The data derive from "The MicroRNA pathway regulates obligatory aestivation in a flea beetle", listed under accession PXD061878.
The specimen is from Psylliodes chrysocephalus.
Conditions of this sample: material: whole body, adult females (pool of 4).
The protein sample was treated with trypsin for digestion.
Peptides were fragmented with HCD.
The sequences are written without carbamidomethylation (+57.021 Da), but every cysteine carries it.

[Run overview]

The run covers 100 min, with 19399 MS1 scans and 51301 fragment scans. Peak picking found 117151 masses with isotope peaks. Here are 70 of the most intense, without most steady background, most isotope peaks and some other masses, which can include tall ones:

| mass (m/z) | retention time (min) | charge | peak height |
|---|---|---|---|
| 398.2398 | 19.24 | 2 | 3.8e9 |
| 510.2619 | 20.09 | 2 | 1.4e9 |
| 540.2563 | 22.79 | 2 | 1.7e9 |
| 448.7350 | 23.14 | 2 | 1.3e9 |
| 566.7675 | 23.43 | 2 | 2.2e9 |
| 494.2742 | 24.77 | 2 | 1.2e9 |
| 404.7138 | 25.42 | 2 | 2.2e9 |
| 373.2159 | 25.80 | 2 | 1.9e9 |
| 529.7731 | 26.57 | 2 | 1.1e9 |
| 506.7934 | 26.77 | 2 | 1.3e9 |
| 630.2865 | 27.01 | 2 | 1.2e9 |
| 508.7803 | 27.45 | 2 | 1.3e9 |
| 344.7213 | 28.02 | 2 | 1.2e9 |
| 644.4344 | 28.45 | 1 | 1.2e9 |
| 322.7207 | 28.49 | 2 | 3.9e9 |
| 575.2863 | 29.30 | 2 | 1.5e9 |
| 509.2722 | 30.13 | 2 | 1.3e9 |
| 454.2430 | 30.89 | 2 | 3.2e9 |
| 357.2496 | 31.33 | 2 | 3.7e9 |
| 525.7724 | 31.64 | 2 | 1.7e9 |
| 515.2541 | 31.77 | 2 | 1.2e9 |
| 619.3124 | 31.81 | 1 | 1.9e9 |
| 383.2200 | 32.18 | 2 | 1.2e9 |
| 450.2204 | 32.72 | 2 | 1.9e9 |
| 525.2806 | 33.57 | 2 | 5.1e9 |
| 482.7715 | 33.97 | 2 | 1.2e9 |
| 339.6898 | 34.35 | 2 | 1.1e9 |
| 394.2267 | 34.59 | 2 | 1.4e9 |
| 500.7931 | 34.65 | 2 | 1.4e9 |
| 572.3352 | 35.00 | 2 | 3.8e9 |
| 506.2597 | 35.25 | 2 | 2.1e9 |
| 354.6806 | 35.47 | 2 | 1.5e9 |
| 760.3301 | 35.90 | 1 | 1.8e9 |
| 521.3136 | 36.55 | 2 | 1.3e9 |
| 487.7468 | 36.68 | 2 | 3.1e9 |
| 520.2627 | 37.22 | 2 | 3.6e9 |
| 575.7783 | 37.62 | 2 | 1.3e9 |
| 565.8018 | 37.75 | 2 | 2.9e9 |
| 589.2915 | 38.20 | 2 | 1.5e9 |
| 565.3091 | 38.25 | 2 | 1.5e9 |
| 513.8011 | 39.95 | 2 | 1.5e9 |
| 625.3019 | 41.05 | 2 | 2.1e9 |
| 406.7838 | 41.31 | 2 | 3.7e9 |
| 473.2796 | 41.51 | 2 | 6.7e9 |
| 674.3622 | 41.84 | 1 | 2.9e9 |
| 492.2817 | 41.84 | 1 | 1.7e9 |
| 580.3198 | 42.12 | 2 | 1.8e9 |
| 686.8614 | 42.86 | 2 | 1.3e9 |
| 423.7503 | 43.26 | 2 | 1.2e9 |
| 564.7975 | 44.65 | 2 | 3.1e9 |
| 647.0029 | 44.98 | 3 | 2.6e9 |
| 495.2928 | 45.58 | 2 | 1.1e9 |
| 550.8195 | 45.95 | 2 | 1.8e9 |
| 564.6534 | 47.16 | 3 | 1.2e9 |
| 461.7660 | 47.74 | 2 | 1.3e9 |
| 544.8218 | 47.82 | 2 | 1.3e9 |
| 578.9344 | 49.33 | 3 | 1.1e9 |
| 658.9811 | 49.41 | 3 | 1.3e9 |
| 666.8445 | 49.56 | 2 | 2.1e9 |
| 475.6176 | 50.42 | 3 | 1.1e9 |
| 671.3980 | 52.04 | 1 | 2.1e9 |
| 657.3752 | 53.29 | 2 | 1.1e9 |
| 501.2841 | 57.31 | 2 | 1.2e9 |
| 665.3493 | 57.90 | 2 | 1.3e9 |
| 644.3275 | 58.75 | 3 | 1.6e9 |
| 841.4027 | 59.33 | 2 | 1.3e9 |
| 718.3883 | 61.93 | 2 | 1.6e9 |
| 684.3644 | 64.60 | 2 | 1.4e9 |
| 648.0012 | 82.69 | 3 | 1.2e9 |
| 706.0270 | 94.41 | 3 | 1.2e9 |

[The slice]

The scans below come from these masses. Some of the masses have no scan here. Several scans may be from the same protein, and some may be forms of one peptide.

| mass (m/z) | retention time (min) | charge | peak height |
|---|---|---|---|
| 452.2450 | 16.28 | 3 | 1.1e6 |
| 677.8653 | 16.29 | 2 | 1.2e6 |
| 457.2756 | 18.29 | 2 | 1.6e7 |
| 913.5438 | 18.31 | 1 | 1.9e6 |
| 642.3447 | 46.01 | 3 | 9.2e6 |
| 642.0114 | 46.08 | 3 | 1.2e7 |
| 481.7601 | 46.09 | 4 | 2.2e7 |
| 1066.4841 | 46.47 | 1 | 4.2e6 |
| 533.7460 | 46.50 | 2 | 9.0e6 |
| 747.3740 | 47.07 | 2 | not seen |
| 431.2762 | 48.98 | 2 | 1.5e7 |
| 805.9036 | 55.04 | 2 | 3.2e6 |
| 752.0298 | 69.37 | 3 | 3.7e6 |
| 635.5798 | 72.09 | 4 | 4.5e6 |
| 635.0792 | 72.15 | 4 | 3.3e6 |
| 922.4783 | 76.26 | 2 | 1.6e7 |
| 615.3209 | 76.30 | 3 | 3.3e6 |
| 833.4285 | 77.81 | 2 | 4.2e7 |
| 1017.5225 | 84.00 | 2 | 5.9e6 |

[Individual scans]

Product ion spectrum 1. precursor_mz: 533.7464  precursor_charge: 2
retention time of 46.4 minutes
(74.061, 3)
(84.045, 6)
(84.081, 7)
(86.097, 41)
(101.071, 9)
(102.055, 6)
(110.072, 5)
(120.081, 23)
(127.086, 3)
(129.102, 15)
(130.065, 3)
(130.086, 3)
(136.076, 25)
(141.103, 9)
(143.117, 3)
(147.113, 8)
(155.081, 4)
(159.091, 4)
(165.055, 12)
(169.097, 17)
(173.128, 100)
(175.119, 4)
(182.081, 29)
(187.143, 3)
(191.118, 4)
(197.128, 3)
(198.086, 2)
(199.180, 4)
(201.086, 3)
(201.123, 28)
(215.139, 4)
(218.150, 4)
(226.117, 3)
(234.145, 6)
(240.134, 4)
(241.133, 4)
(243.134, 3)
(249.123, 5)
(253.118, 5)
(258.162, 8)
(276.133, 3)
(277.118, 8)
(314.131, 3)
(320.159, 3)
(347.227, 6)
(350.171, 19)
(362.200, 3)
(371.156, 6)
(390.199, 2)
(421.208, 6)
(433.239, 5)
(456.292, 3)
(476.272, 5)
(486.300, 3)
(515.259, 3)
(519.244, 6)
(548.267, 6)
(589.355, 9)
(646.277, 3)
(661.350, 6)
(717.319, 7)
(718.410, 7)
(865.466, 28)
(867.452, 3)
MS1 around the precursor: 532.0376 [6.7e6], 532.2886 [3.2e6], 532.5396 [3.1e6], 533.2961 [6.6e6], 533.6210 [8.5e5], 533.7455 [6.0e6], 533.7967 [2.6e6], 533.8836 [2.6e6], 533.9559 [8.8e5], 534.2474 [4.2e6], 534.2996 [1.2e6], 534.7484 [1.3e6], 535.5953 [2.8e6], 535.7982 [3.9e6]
Peaks accounted for:
mz,ion
182.081,y1
253.118,y2
350.171,y3
421.208,y4
155.081,b2
371.156,b4
646.277,b6
717.319,b7
127.086,a2
240.134,internal APA
74.061,imm(T)
84.045,imm(Q-NH3)
101.071,imm(Q)
120.081,imm(F)
136.076,imm(Y)
Best hit: GPTDFQAPAY
Est. probability: 99%
From: Synaptogyrin (PSYICH_LOCUS5199, A0A9P0CLZ2)
Another precursor seems to contribute: TVFEIELSK/2 at m/z 533.29, with y1 147.113, b2 201.123, y2 234.145, y3 347.227, y4 476.272, y5 589.355, y7 865.466

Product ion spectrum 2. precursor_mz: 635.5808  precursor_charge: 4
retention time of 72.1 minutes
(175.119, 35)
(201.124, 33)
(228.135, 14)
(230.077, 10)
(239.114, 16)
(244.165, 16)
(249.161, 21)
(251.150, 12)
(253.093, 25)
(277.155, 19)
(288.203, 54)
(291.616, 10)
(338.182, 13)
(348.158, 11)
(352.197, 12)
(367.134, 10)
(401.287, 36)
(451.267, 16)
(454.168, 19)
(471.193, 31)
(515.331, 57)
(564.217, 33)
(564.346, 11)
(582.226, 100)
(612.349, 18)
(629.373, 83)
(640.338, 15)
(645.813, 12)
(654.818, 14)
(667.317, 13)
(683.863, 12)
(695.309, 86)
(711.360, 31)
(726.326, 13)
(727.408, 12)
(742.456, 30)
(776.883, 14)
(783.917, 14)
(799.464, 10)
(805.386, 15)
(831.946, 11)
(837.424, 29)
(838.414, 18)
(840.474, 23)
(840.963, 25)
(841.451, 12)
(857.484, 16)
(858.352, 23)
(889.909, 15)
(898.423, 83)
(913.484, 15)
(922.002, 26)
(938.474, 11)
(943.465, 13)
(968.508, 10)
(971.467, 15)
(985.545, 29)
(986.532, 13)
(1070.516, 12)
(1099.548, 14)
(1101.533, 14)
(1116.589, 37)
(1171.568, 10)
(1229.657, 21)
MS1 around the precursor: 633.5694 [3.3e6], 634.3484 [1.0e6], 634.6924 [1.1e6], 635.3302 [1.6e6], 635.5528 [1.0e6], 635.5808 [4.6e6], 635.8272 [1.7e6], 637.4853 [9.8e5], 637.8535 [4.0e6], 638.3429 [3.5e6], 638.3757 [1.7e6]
Peaks accounted for:
mz,ion
175.119,y1
288.203,y2
401.287,y3
515.331,y4
629.373,y5
742.456,y6
857.484,y7
985.545,y9
1116.589,y10
1229.657,y11
683.863,y12++
783.917,y14++
840.474,y15++
922.002,y16++
253.093,b2
367.134,b3
454.168,b4
582.226,b5
291.616,b5++
695.309,b6
348.158,b6++
971.467,b8
1070.516,b9
1171.568,b10
654.818,b11++
711.360,b12++
776.883,b13++
805.386,b14++
898.423,b16++
612.349,y5-NH3
968.508,y9-NH3
1099.548,y10-NH3
831.946,y15-NH3++
913.484,y16-NH3++
564.217,b5-H2O
645.813,b11-H2O++
889.909,b16-NH3++
667.317,a6
943.465,a8
201.124,internal VT
228.135,internal LN
230.077,internal DN
239.114,internal TH
249.161,internal IY-CO
251.150,internal HL
277.155,internal IY
338.182,internal VTH
352.197,internal THL
451.267,internal LVTH
Best hit: HDNSQIYLVTHLMGADLNNIIR at M+2
Est. probability: 99%
From: mitogen-activated protein kinase (PSYICH_LOCUS4615, A0A9P0CN66)

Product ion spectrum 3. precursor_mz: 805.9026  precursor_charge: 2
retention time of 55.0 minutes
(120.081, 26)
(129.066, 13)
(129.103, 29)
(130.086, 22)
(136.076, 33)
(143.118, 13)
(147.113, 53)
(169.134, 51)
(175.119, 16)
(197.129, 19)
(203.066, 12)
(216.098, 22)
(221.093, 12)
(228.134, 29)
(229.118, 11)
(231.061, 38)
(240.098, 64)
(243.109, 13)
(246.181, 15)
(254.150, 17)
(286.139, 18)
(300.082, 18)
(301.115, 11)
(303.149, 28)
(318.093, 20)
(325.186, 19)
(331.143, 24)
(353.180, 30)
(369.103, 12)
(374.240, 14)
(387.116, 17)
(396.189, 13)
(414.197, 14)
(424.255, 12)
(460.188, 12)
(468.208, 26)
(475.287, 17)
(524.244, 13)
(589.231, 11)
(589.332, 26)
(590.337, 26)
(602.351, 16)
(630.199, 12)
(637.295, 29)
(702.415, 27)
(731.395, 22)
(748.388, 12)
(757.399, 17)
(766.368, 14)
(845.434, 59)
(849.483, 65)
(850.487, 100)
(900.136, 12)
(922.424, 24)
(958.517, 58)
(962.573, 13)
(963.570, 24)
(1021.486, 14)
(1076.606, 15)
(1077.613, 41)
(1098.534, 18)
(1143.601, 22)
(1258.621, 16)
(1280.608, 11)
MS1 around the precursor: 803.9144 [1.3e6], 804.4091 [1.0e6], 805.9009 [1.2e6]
Peaks accounted for:
mz,ion
147.113,y1
246.181,y2
602.351,y5
731.395,y6
845.434,y7
958.517,y8
1143.601,y10
1258.621,y11
240.098,b2
353.180,b3
468.208,b4
766.368,b7
129.103,y1-H2O
130.086,y1-NH3
325.186,a3
286.139,internal LDG
301.115,internal DGQ
414.197,internal QLDG
Best hit: (-17.03)-QQLDGQLNENELVK
Est. probability: 99%
From: Probable prefoldin subunit 6 (PSYICH_LOCUS15344, A0A9P0DAK9)
Another precursor seems to contribute: DDSSQNIFLNTNLK/2 at m/z 804.90, with b2 231.061, b3 318.093, y3 374.240, y4 475.287, y5 589.332, y6 702.415, y7 849.483, y9 1076.606

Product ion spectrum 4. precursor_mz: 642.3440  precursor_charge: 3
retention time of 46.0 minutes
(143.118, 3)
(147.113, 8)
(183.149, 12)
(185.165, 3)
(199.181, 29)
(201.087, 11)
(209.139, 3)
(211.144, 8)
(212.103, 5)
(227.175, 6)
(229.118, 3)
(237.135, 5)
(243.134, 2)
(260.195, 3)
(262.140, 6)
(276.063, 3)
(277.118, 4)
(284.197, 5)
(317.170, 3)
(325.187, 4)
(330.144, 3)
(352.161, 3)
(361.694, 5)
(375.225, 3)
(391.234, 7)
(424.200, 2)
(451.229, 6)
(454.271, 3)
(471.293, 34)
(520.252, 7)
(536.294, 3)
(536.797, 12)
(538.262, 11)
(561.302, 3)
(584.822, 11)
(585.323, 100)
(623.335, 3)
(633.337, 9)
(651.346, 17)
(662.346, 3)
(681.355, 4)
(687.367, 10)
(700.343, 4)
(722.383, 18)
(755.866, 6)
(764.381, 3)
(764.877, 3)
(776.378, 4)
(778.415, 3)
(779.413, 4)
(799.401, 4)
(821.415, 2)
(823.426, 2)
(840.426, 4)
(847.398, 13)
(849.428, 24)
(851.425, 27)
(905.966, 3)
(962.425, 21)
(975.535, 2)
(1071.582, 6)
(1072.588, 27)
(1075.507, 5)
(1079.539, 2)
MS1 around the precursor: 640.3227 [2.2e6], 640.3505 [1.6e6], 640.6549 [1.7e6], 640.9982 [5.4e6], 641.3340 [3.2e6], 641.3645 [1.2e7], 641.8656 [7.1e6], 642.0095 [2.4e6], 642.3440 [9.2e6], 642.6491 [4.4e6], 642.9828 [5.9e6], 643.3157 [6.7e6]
Peaks accounted for:
mz,ion
147.113,y1
262.140,y2
375.225,y3
561.302,y4
662.346,y5
799.401,y6
700.343,y11++
764.381,y12++
849.428,y14++
905.966,y15++
227.175,b2
284.197,b3
755.866,y12-NH3++
840.426,y14-H2O++
623.335,b6-NH3
823.426,b14-NH3++
199.181,a2
764.877,y12++ isotope
Best hit: LIGLQDEDKLHTWIDK at M+1
Est. probability: 99%
From: Thioredoxin domain-containing protein (PSYICH_LOCUS1583, A0A9P0G7Z7)

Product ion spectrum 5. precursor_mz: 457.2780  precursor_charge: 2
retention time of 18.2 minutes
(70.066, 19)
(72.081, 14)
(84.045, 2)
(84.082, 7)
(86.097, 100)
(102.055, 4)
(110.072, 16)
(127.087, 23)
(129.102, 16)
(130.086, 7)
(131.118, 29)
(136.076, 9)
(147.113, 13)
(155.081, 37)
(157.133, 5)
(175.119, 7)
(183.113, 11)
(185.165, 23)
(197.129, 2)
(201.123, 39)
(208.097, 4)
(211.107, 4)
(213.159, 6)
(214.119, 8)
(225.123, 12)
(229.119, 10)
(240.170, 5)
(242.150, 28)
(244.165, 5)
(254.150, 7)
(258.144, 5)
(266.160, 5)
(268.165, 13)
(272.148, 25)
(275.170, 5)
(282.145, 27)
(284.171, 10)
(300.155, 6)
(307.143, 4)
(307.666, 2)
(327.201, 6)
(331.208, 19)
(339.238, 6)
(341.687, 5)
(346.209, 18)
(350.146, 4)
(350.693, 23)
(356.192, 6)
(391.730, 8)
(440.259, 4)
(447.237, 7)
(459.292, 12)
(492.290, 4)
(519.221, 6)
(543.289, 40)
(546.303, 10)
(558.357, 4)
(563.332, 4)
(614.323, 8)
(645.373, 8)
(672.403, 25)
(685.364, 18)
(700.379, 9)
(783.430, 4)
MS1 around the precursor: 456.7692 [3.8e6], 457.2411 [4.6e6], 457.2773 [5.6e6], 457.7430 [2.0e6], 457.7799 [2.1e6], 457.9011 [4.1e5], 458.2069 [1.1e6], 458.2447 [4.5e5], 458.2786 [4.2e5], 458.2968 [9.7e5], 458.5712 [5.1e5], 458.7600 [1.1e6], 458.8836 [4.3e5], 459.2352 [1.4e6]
Peaks accounted for:
mz,ion
147.113,y1
275.170,y2
346.209,y3
459.292,y4
558.357,y5
672.403,y6
242.150,b2
356.192,b3
129.102,y1-H2O
130.086,y1-NH3
258.144,y2-NH3
783.430,y7-NH3
225.123,b2-NH3
327.201,internal NVI
72.081,imm(V)
84.045,imm(Q-NH3)
84.082,imm(K-NH3)
86.097,imm(L/I)
Best hit: LQNVIAQK
Est. probability: 99%
From: Thioredoxin domain-containing protein (PSYICH_LOCUS1583, A0A9P0G7Z7)

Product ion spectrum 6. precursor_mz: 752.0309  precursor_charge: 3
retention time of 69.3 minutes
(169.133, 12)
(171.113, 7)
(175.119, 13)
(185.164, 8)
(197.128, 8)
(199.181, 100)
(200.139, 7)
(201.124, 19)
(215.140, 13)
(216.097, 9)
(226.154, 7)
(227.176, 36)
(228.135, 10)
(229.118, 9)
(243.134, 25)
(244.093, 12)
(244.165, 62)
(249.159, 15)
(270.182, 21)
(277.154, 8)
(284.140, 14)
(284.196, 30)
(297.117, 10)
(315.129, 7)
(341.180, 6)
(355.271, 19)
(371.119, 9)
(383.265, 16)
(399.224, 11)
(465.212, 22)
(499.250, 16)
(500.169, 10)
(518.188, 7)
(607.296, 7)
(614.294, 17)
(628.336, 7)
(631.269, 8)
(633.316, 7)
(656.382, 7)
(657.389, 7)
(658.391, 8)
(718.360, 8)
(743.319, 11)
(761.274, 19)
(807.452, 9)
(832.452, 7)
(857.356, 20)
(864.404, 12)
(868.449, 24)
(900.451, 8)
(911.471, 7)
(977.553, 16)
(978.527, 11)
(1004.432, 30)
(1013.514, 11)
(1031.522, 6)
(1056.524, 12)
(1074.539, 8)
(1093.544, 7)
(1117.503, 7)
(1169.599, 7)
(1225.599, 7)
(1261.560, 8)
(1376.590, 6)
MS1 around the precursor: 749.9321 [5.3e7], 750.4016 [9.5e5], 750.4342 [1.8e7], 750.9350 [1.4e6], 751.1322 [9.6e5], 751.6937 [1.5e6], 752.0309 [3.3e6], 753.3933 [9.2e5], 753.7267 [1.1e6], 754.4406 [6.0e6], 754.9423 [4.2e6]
Peaks accounted for: no assignments
Best hit: unknown

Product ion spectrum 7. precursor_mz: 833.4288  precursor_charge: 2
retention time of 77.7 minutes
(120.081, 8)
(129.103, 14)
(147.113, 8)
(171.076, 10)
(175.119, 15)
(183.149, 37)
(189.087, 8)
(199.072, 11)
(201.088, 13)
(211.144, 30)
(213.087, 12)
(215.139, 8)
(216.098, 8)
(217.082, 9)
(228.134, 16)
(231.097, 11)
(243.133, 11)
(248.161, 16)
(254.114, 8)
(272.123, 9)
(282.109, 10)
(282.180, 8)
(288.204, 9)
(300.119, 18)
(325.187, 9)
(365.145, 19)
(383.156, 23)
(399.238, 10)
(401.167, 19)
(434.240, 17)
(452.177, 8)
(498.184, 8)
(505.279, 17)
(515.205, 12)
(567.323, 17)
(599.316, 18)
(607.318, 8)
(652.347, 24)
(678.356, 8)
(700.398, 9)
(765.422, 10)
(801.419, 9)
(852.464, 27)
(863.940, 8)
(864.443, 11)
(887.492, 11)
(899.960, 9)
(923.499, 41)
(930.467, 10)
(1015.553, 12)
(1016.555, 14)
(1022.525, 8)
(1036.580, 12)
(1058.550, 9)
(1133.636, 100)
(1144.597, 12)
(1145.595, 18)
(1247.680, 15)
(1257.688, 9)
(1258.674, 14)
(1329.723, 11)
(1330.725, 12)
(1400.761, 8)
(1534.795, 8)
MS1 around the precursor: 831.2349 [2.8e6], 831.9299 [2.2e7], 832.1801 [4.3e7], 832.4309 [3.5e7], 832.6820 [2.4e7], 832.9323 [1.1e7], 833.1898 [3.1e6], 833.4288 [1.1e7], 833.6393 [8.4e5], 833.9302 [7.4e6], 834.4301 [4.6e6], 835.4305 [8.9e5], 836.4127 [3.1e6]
Peaks accounted for: no assignments
Best hit: unassigned

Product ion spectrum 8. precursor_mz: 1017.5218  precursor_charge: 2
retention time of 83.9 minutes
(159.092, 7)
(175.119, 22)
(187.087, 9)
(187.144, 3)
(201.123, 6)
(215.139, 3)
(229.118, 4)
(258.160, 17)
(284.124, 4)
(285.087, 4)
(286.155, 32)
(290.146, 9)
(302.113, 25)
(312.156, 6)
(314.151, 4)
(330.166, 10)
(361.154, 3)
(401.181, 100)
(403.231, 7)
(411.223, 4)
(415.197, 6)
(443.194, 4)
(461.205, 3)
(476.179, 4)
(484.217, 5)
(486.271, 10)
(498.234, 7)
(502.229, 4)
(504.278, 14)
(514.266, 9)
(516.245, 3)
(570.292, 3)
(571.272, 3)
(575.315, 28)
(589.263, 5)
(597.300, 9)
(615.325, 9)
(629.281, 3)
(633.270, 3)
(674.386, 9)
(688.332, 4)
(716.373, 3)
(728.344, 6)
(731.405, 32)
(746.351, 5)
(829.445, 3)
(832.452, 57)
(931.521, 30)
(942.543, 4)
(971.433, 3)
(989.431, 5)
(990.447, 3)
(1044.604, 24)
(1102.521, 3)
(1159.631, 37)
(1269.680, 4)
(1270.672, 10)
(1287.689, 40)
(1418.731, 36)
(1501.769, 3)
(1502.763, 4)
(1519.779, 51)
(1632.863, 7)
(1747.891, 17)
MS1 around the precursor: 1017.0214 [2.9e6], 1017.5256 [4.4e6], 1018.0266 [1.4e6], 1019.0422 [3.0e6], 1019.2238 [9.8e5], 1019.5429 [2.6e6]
Peaks accounted for: no assignments
Best hit: none found

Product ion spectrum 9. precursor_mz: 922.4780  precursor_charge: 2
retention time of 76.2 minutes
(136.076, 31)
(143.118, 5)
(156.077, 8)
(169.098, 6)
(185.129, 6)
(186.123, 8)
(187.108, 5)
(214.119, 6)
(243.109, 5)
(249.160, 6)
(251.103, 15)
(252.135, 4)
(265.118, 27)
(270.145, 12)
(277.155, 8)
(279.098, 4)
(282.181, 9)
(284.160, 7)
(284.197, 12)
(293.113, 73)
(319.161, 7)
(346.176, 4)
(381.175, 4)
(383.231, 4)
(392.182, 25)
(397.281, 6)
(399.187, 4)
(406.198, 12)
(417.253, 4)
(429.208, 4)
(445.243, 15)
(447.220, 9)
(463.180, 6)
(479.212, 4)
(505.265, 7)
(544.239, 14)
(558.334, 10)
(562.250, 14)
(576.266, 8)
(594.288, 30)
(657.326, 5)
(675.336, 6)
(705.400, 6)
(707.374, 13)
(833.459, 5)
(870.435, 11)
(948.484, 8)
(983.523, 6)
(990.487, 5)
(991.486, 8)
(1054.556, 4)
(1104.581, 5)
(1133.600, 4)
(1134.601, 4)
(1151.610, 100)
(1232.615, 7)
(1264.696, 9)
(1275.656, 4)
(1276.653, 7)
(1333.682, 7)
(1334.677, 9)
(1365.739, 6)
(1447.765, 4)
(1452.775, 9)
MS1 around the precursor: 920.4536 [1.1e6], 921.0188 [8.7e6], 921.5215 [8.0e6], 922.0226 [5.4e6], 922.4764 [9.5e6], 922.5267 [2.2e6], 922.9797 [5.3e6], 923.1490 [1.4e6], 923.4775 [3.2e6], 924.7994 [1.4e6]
Peaks accounted for:
mz,ion
319.161,y3
447.220,y4
594.288,y5
707.374,y6
870.435,y7
983.523,y8
1054.556,y9
1151.610,y10
1264.696,y11
1365.739,y12
1452.775,y13
293.113,b2
392.182,b3
479.212,b4
186.123,y2-H2O
187.108,y2-NH3
429.208,y4-H2O
1133.600,y10-H2O
562.250,b5-H2O
675.336,b6-H2O
265.118,a2
169.098,internal PA
185.129,internal AL
249.160,internal LY-CO
277.155,internal LY
282.181,internal IPA
383.231,internal TIPA
445.243,internal PALY
705.400,internal PALYIF
136.076,imm(Y)
1134.601,y10-H2O isotope
Best hit: YEVSTIPALYIFQDGK
Est. probability: 99%
From: Thioredoxin domain-containing protein (PSYICH_LOCUS1583, A0A9P0G7Z7)

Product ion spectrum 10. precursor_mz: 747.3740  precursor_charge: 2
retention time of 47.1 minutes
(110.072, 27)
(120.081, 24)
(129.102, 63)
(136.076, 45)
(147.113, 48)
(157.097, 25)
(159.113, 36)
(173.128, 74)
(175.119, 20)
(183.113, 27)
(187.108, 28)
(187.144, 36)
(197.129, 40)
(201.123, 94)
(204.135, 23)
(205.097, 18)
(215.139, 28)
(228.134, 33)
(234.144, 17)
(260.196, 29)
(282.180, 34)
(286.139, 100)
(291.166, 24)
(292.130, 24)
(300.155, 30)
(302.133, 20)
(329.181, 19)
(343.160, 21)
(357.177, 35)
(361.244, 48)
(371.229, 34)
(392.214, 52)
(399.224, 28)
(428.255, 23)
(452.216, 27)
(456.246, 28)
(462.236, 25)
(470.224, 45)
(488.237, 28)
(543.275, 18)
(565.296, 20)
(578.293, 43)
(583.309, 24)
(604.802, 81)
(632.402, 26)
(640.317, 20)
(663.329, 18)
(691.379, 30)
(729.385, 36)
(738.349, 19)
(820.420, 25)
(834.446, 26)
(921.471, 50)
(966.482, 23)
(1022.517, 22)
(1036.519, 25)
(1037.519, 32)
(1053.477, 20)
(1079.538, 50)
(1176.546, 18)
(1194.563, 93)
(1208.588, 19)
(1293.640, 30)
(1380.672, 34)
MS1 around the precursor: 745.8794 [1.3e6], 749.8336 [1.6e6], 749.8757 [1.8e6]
Peaks accounted for:
mz,ion
147.113,y1
204.135,y2
291.166,y3
392.214,y4
578.293,y5
691.379,y6
820.420,y7
921.471,y8
1022.517,y9
1079.538,y10
1194.563,y11
1293.640,y12
1380.672,y13
201.123,b2
129.102,y1-H2O
187.108,y2-NH3
1176.546,y11-H2O
183.113,b2-H2O
282.180,b3-H2O
173.128,a2
302.133,internal SVD
Best hit: ISVDGTTELWTSGK
Est. probability: 90%
From: C-type lectin domain-containing protein (PSYICH_LOCUS2808, A0A9P0G962)
Another precursor seems to contribute: ADIGVAMGIAGSDVSK/2 at m/z 745.88, with y2 234.144, b3 300.155, b4 357.177, b5 456.246, y7 663.329

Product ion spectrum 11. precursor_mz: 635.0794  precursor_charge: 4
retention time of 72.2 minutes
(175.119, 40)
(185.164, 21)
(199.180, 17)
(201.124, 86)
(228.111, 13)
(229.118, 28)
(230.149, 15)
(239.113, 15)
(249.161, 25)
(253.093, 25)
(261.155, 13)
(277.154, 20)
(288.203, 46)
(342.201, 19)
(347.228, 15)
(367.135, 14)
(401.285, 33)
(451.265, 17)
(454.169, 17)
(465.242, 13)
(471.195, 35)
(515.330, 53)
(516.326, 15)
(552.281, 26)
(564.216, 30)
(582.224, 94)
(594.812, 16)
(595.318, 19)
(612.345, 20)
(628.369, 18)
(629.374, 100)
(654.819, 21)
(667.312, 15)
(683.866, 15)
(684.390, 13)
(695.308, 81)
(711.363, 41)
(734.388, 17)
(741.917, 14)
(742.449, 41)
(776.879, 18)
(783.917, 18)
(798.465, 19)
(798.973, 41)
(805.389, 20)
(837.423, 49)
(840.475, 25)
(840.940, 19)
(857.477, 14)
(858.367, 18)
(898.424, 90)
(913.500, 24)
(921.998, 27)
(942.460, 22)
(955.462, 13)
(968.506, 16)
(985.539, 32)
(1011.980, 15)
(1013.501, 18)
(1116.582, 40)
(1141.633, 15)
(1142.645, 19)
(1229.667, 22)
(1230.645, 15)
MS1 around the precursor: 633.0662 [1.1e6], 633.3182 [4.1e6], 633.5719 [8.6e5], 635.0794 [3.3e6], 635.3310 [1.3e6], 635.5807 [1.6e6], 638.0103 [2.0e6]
Peaks accounted for:
mz,ion
175.119,y1
288.203,y2
401.285,y3
515.330,y4
629.374,y5
742.449,y6
857.477,y7
985.539,y9
1116.582,y10
1229.667,y11
683.866,y12++
734.388,y13++
783.917,y14++
840.475,y15++
921.998,y16++
253.093,b2
367.135,b3
454.169,b4
582.224,b5
695.308,b6
858.367,b7
654.819,b11++
711.363,b12++
776.879,b13++
805.389,b14++
898.424,b16++
1011.980,b18++
612.345,y5-NH3
968.506,y9-NH3
564.216,b5-H2O
667.312,a6
201.124,internal VT
229.118,internal DL
239.113,internal TH
249.161,internal IY-CO
277.154,internal IY
451.265,internal LVTH
Best hit: HDNSQIYLVTHLMGADLNNIIR
Est. probability: 99%
From: mitogen-activated protein kinase (PSYICH_LOCUS4615, A0A9P0CN66)

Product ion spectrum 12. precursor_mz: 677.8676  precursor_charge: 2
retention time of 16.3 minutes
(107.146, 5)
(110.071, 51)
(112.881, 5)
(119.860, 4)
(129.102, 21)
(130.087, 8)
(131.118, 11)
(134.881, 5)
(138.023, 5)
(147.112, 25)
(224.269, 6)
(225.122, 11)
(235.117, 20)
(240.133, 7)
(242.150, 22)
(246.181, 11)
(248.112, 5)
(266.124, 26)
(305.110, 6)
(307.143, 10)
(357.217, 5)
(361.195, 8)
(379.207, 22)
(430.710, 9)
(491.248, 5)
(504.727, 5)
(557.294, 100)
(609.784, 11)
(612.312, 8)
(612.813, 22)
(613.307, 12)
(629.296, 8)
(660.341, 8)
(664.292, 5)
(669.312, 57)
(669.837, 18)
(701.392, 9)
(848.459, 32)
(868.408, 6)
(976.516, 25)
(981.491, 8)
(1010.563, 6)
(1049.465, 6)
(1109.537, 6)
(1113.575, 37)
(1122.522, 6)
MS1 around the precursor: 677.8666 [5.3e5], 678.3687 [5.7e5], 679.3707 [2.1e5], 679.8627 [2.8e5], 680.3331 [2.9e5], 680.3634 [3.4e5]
Peaks accounted for:
mz,ion
147.112,y1
246.181,y2
701.392,y6
848.459,y7
976.516,y8
1113.575,y9
557.294,y9++
242.150,b2
379.207,b3
981.491,b8
491.248,b8++
1109.537,b9
129.102,y1-H2O
130.087,y1-NH3
612.813,y10-NH3++
225.122,b2-NH3
361.195,b3-H2O
266.124,internal QH
110.071,imm(H)
Best hit: LQHQFQQAQVK
Est. probability: 99%
From: Probable prefoldin subunit 6 (PSYICH_LOCUS15344, A0A9P0DAK9)

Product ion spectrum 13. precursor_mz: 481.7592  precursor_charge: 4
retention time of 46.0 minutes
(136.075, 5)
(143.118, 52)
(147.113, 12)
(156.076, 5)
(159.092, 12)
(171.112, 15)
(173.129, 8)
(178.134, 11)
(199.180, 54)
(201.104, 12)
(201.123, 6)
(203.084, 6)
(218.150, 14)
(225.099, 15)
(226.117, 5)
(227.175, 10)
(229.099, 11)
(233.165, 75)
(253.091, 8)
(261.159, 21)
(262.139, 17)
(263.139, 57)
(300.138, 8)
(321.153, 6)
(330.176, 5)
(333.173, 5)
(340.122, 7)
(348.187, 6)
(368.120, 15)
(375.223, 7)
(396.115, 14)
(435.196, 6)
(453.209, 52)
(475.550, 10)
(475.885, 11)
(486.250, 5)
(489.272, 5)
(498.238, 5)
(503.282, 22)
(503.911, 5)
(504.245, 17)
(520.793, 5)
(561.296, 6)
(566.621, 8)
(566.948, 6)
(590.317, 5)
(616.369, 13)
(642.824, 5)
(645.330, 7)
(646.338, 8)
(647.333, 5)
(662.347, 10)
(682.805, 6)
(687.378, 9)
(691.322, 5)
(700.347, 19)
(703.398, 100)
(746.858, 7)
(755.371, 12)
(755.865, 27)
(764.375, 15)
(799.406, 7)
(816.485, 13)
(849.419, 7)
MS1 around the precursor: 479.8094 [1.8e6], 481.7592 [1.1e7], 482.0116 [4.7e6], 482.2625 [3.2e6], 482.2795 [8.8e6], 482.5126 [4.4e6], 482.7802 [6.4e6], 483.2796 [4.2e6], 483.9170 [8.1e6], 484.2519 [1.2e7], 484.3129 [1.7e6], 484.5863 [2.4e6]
Peaks accounted for:
mz,ion
147.113,y1
262.139,y2
375.223,y3
561.296,y4
662.347,y5
799.406,y6
520.793,y8++
642.824,y10++
700.347,y11++
764.375,y12++
849.419,y14++
566.621,y14+++
227.175,b2
645.330,y5-NH3
755.371,y12-H2O++
755.865,y12-NH3++
199.180,a2
486.250,internal EDKL
159.092,imm(W)
Best hit: LIGLQDEDKLHTWIDK
Est. probability: 99%
From: Thioredoxin domain-containing protein (PSYICH_LOCUS1583, A0A9P0G7Z7)

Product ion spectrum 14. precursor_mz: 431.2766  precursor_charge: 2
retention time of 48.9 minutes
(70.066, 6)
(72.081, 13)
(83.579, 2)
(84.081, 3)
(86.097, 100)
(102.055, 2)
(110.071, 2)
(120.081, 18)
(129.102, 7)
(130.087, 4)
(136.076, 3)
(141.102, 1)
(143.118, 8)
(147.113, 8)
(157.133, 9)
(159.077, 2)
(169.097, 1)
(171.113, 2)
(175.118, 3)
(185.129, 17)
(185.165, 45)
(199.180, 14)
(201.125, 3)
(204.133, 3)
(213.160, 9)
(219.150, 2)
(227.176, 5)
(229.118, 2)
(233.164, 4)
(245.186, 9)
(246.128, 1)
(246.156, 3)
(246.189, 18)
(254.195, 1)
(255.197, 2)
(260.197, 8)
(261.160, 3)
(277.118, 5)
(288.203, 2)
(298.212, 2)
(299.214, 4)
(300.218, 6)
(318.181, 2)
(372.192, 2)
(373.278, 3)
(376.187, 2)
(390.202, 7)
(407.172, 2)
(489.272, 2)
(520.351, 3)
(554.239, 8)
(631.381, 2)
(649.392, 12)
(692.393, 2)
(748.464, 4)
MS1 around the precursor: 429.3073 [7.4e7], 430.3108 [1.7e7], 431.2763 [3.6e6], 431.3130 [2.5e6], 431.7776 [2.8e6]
Peaks accounted for:
mz,ion
147.113,y1
260.197,y2
373.278,y3
520.351,y4
649.392,y5
748.464,y6
213.160,b2
489.272,b4
129.102,y1-H2O
130.087,y1-NH3
631.381,y5-H2O
185.165,a2
199.180,internal LI-CO
201.125,internal VE-CO
227.176,internal LI
229.118,internal VE
233.164,internal FL-CO
261.160,internal FL
277.118,internal EF
372.192,internal EFL-H2O
376.187,internal VEF
390.202,internal EFL
72.081,imm(V)
84.081,imm(K-NH3)
86.097,imm(L/I)
102.055,imm(E)
120.081,imm(F)
Best hit: LVEFLIK
Est. probability: 99%
From: Protein Mo25 (PSYICH_LOCUS6002, A0A9P0CK30)

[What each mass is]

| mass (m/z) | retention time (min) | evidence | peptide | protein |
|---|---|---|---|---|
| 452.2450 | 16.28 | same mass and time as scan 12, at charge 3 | LQHQFQQAQVK | Probable prefoldin subunit 6 (A0A9P0DAK9) |
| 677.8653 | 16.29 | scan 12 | LQHQFQQAQVK | Probable prefoldin subunit 6 (A0A9P0DAK9) |
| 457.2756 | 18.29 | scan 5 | LQNVIAQK | Thioredoxin domain-containing protein (A0A9P0G7Z7) |
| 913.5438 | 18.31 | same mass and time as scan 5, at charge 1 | LQNVIAQK | Thioredoxin domain-containing protein (A0A9P0G7Z7) |
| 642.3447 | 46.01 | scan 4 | LIGLQDEDKLHTWIDK at M+1 | Thioredoxin domain-containing protein (A0A9P0G7Z7) |
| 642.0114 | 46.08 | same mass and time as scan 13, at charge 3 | LIGLQDEDKLHTWIDK | Thioredoxin domain-containing protein (A0A9P0G7Z7) |
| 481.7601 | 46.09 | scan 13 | LIGLQDEDKLHTWIDK | Thioredoxin domain-containing protein (A0A9P0G7Z7) |
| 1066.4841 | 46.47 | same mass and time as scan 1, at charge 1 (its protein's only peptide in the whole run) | GPTDFQAPAY | Synaptogyrin (A0A9P0CLZ2) (rests on one peptide) |
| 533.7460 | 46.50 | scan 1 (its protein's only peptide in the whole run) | GPTDFQAPAY | Synaptogyrin (A0A9P0CLZ2) (rests on one peptide) |
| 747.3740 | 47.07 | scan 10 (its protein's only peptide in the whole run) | ISVDGTTELWTSGK | C-type lectin domain-containing protein (A0A9P0G962) (rests on one peptide) |
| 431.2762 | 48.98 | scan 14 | LVEFLIK | Protein Mo25 (A0A9P0CK30) |
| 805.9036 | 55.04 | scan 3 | (-17.03)-QQLDGQLNENELVK | Probable prefoldin subunit 6 (A0A9P0DAK9) |
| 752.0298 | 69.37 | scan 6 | unassigned | - |
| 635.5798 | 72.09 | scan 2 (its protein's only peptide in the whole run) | HDNSQIYLVTHLMGADLNNIIR at M+2 | mitogen-activated protein kinase (A0A9P0CN66) (rests on one peptide) |
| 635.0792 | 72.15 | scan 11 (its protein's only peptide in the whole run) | HDNSQIYLVTHLMGADLNNIIR | mitogen-activated protein kinase (A0A9P0CN66) (rests on one peptide) |
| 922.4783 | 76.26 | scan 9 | YEVSTIPALYIFQDGK | Thioredoxin domain-containing protein (A0A9P0G7Z7) |
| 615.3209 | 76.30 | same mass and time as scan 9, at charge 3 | YEVSTIPALYIFQDGK | Thioredoxin domain-containing protein (A0A9P0G7Z7) |
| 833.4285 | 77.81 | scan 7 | unassigned | - |
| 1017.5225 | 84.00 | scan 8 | unassigned | - |

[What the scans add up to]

- Scans 3 and 12: 2 peptides of Probable prefoldin subunit 6 (PSYICH_LOCUS15344, A0A9P0DAK9). These scans cover residues 31-44 and 111-121 of its 126 residues.
- Scans 4, 5, 9 and 13: 3 peptides of Thioredoxin domain-containing protein (PSYICH_LOCUS1583, A0A9P0G7Z7). These scans cover residues 69-76, 97-112 and 117-132 of its 136 residues.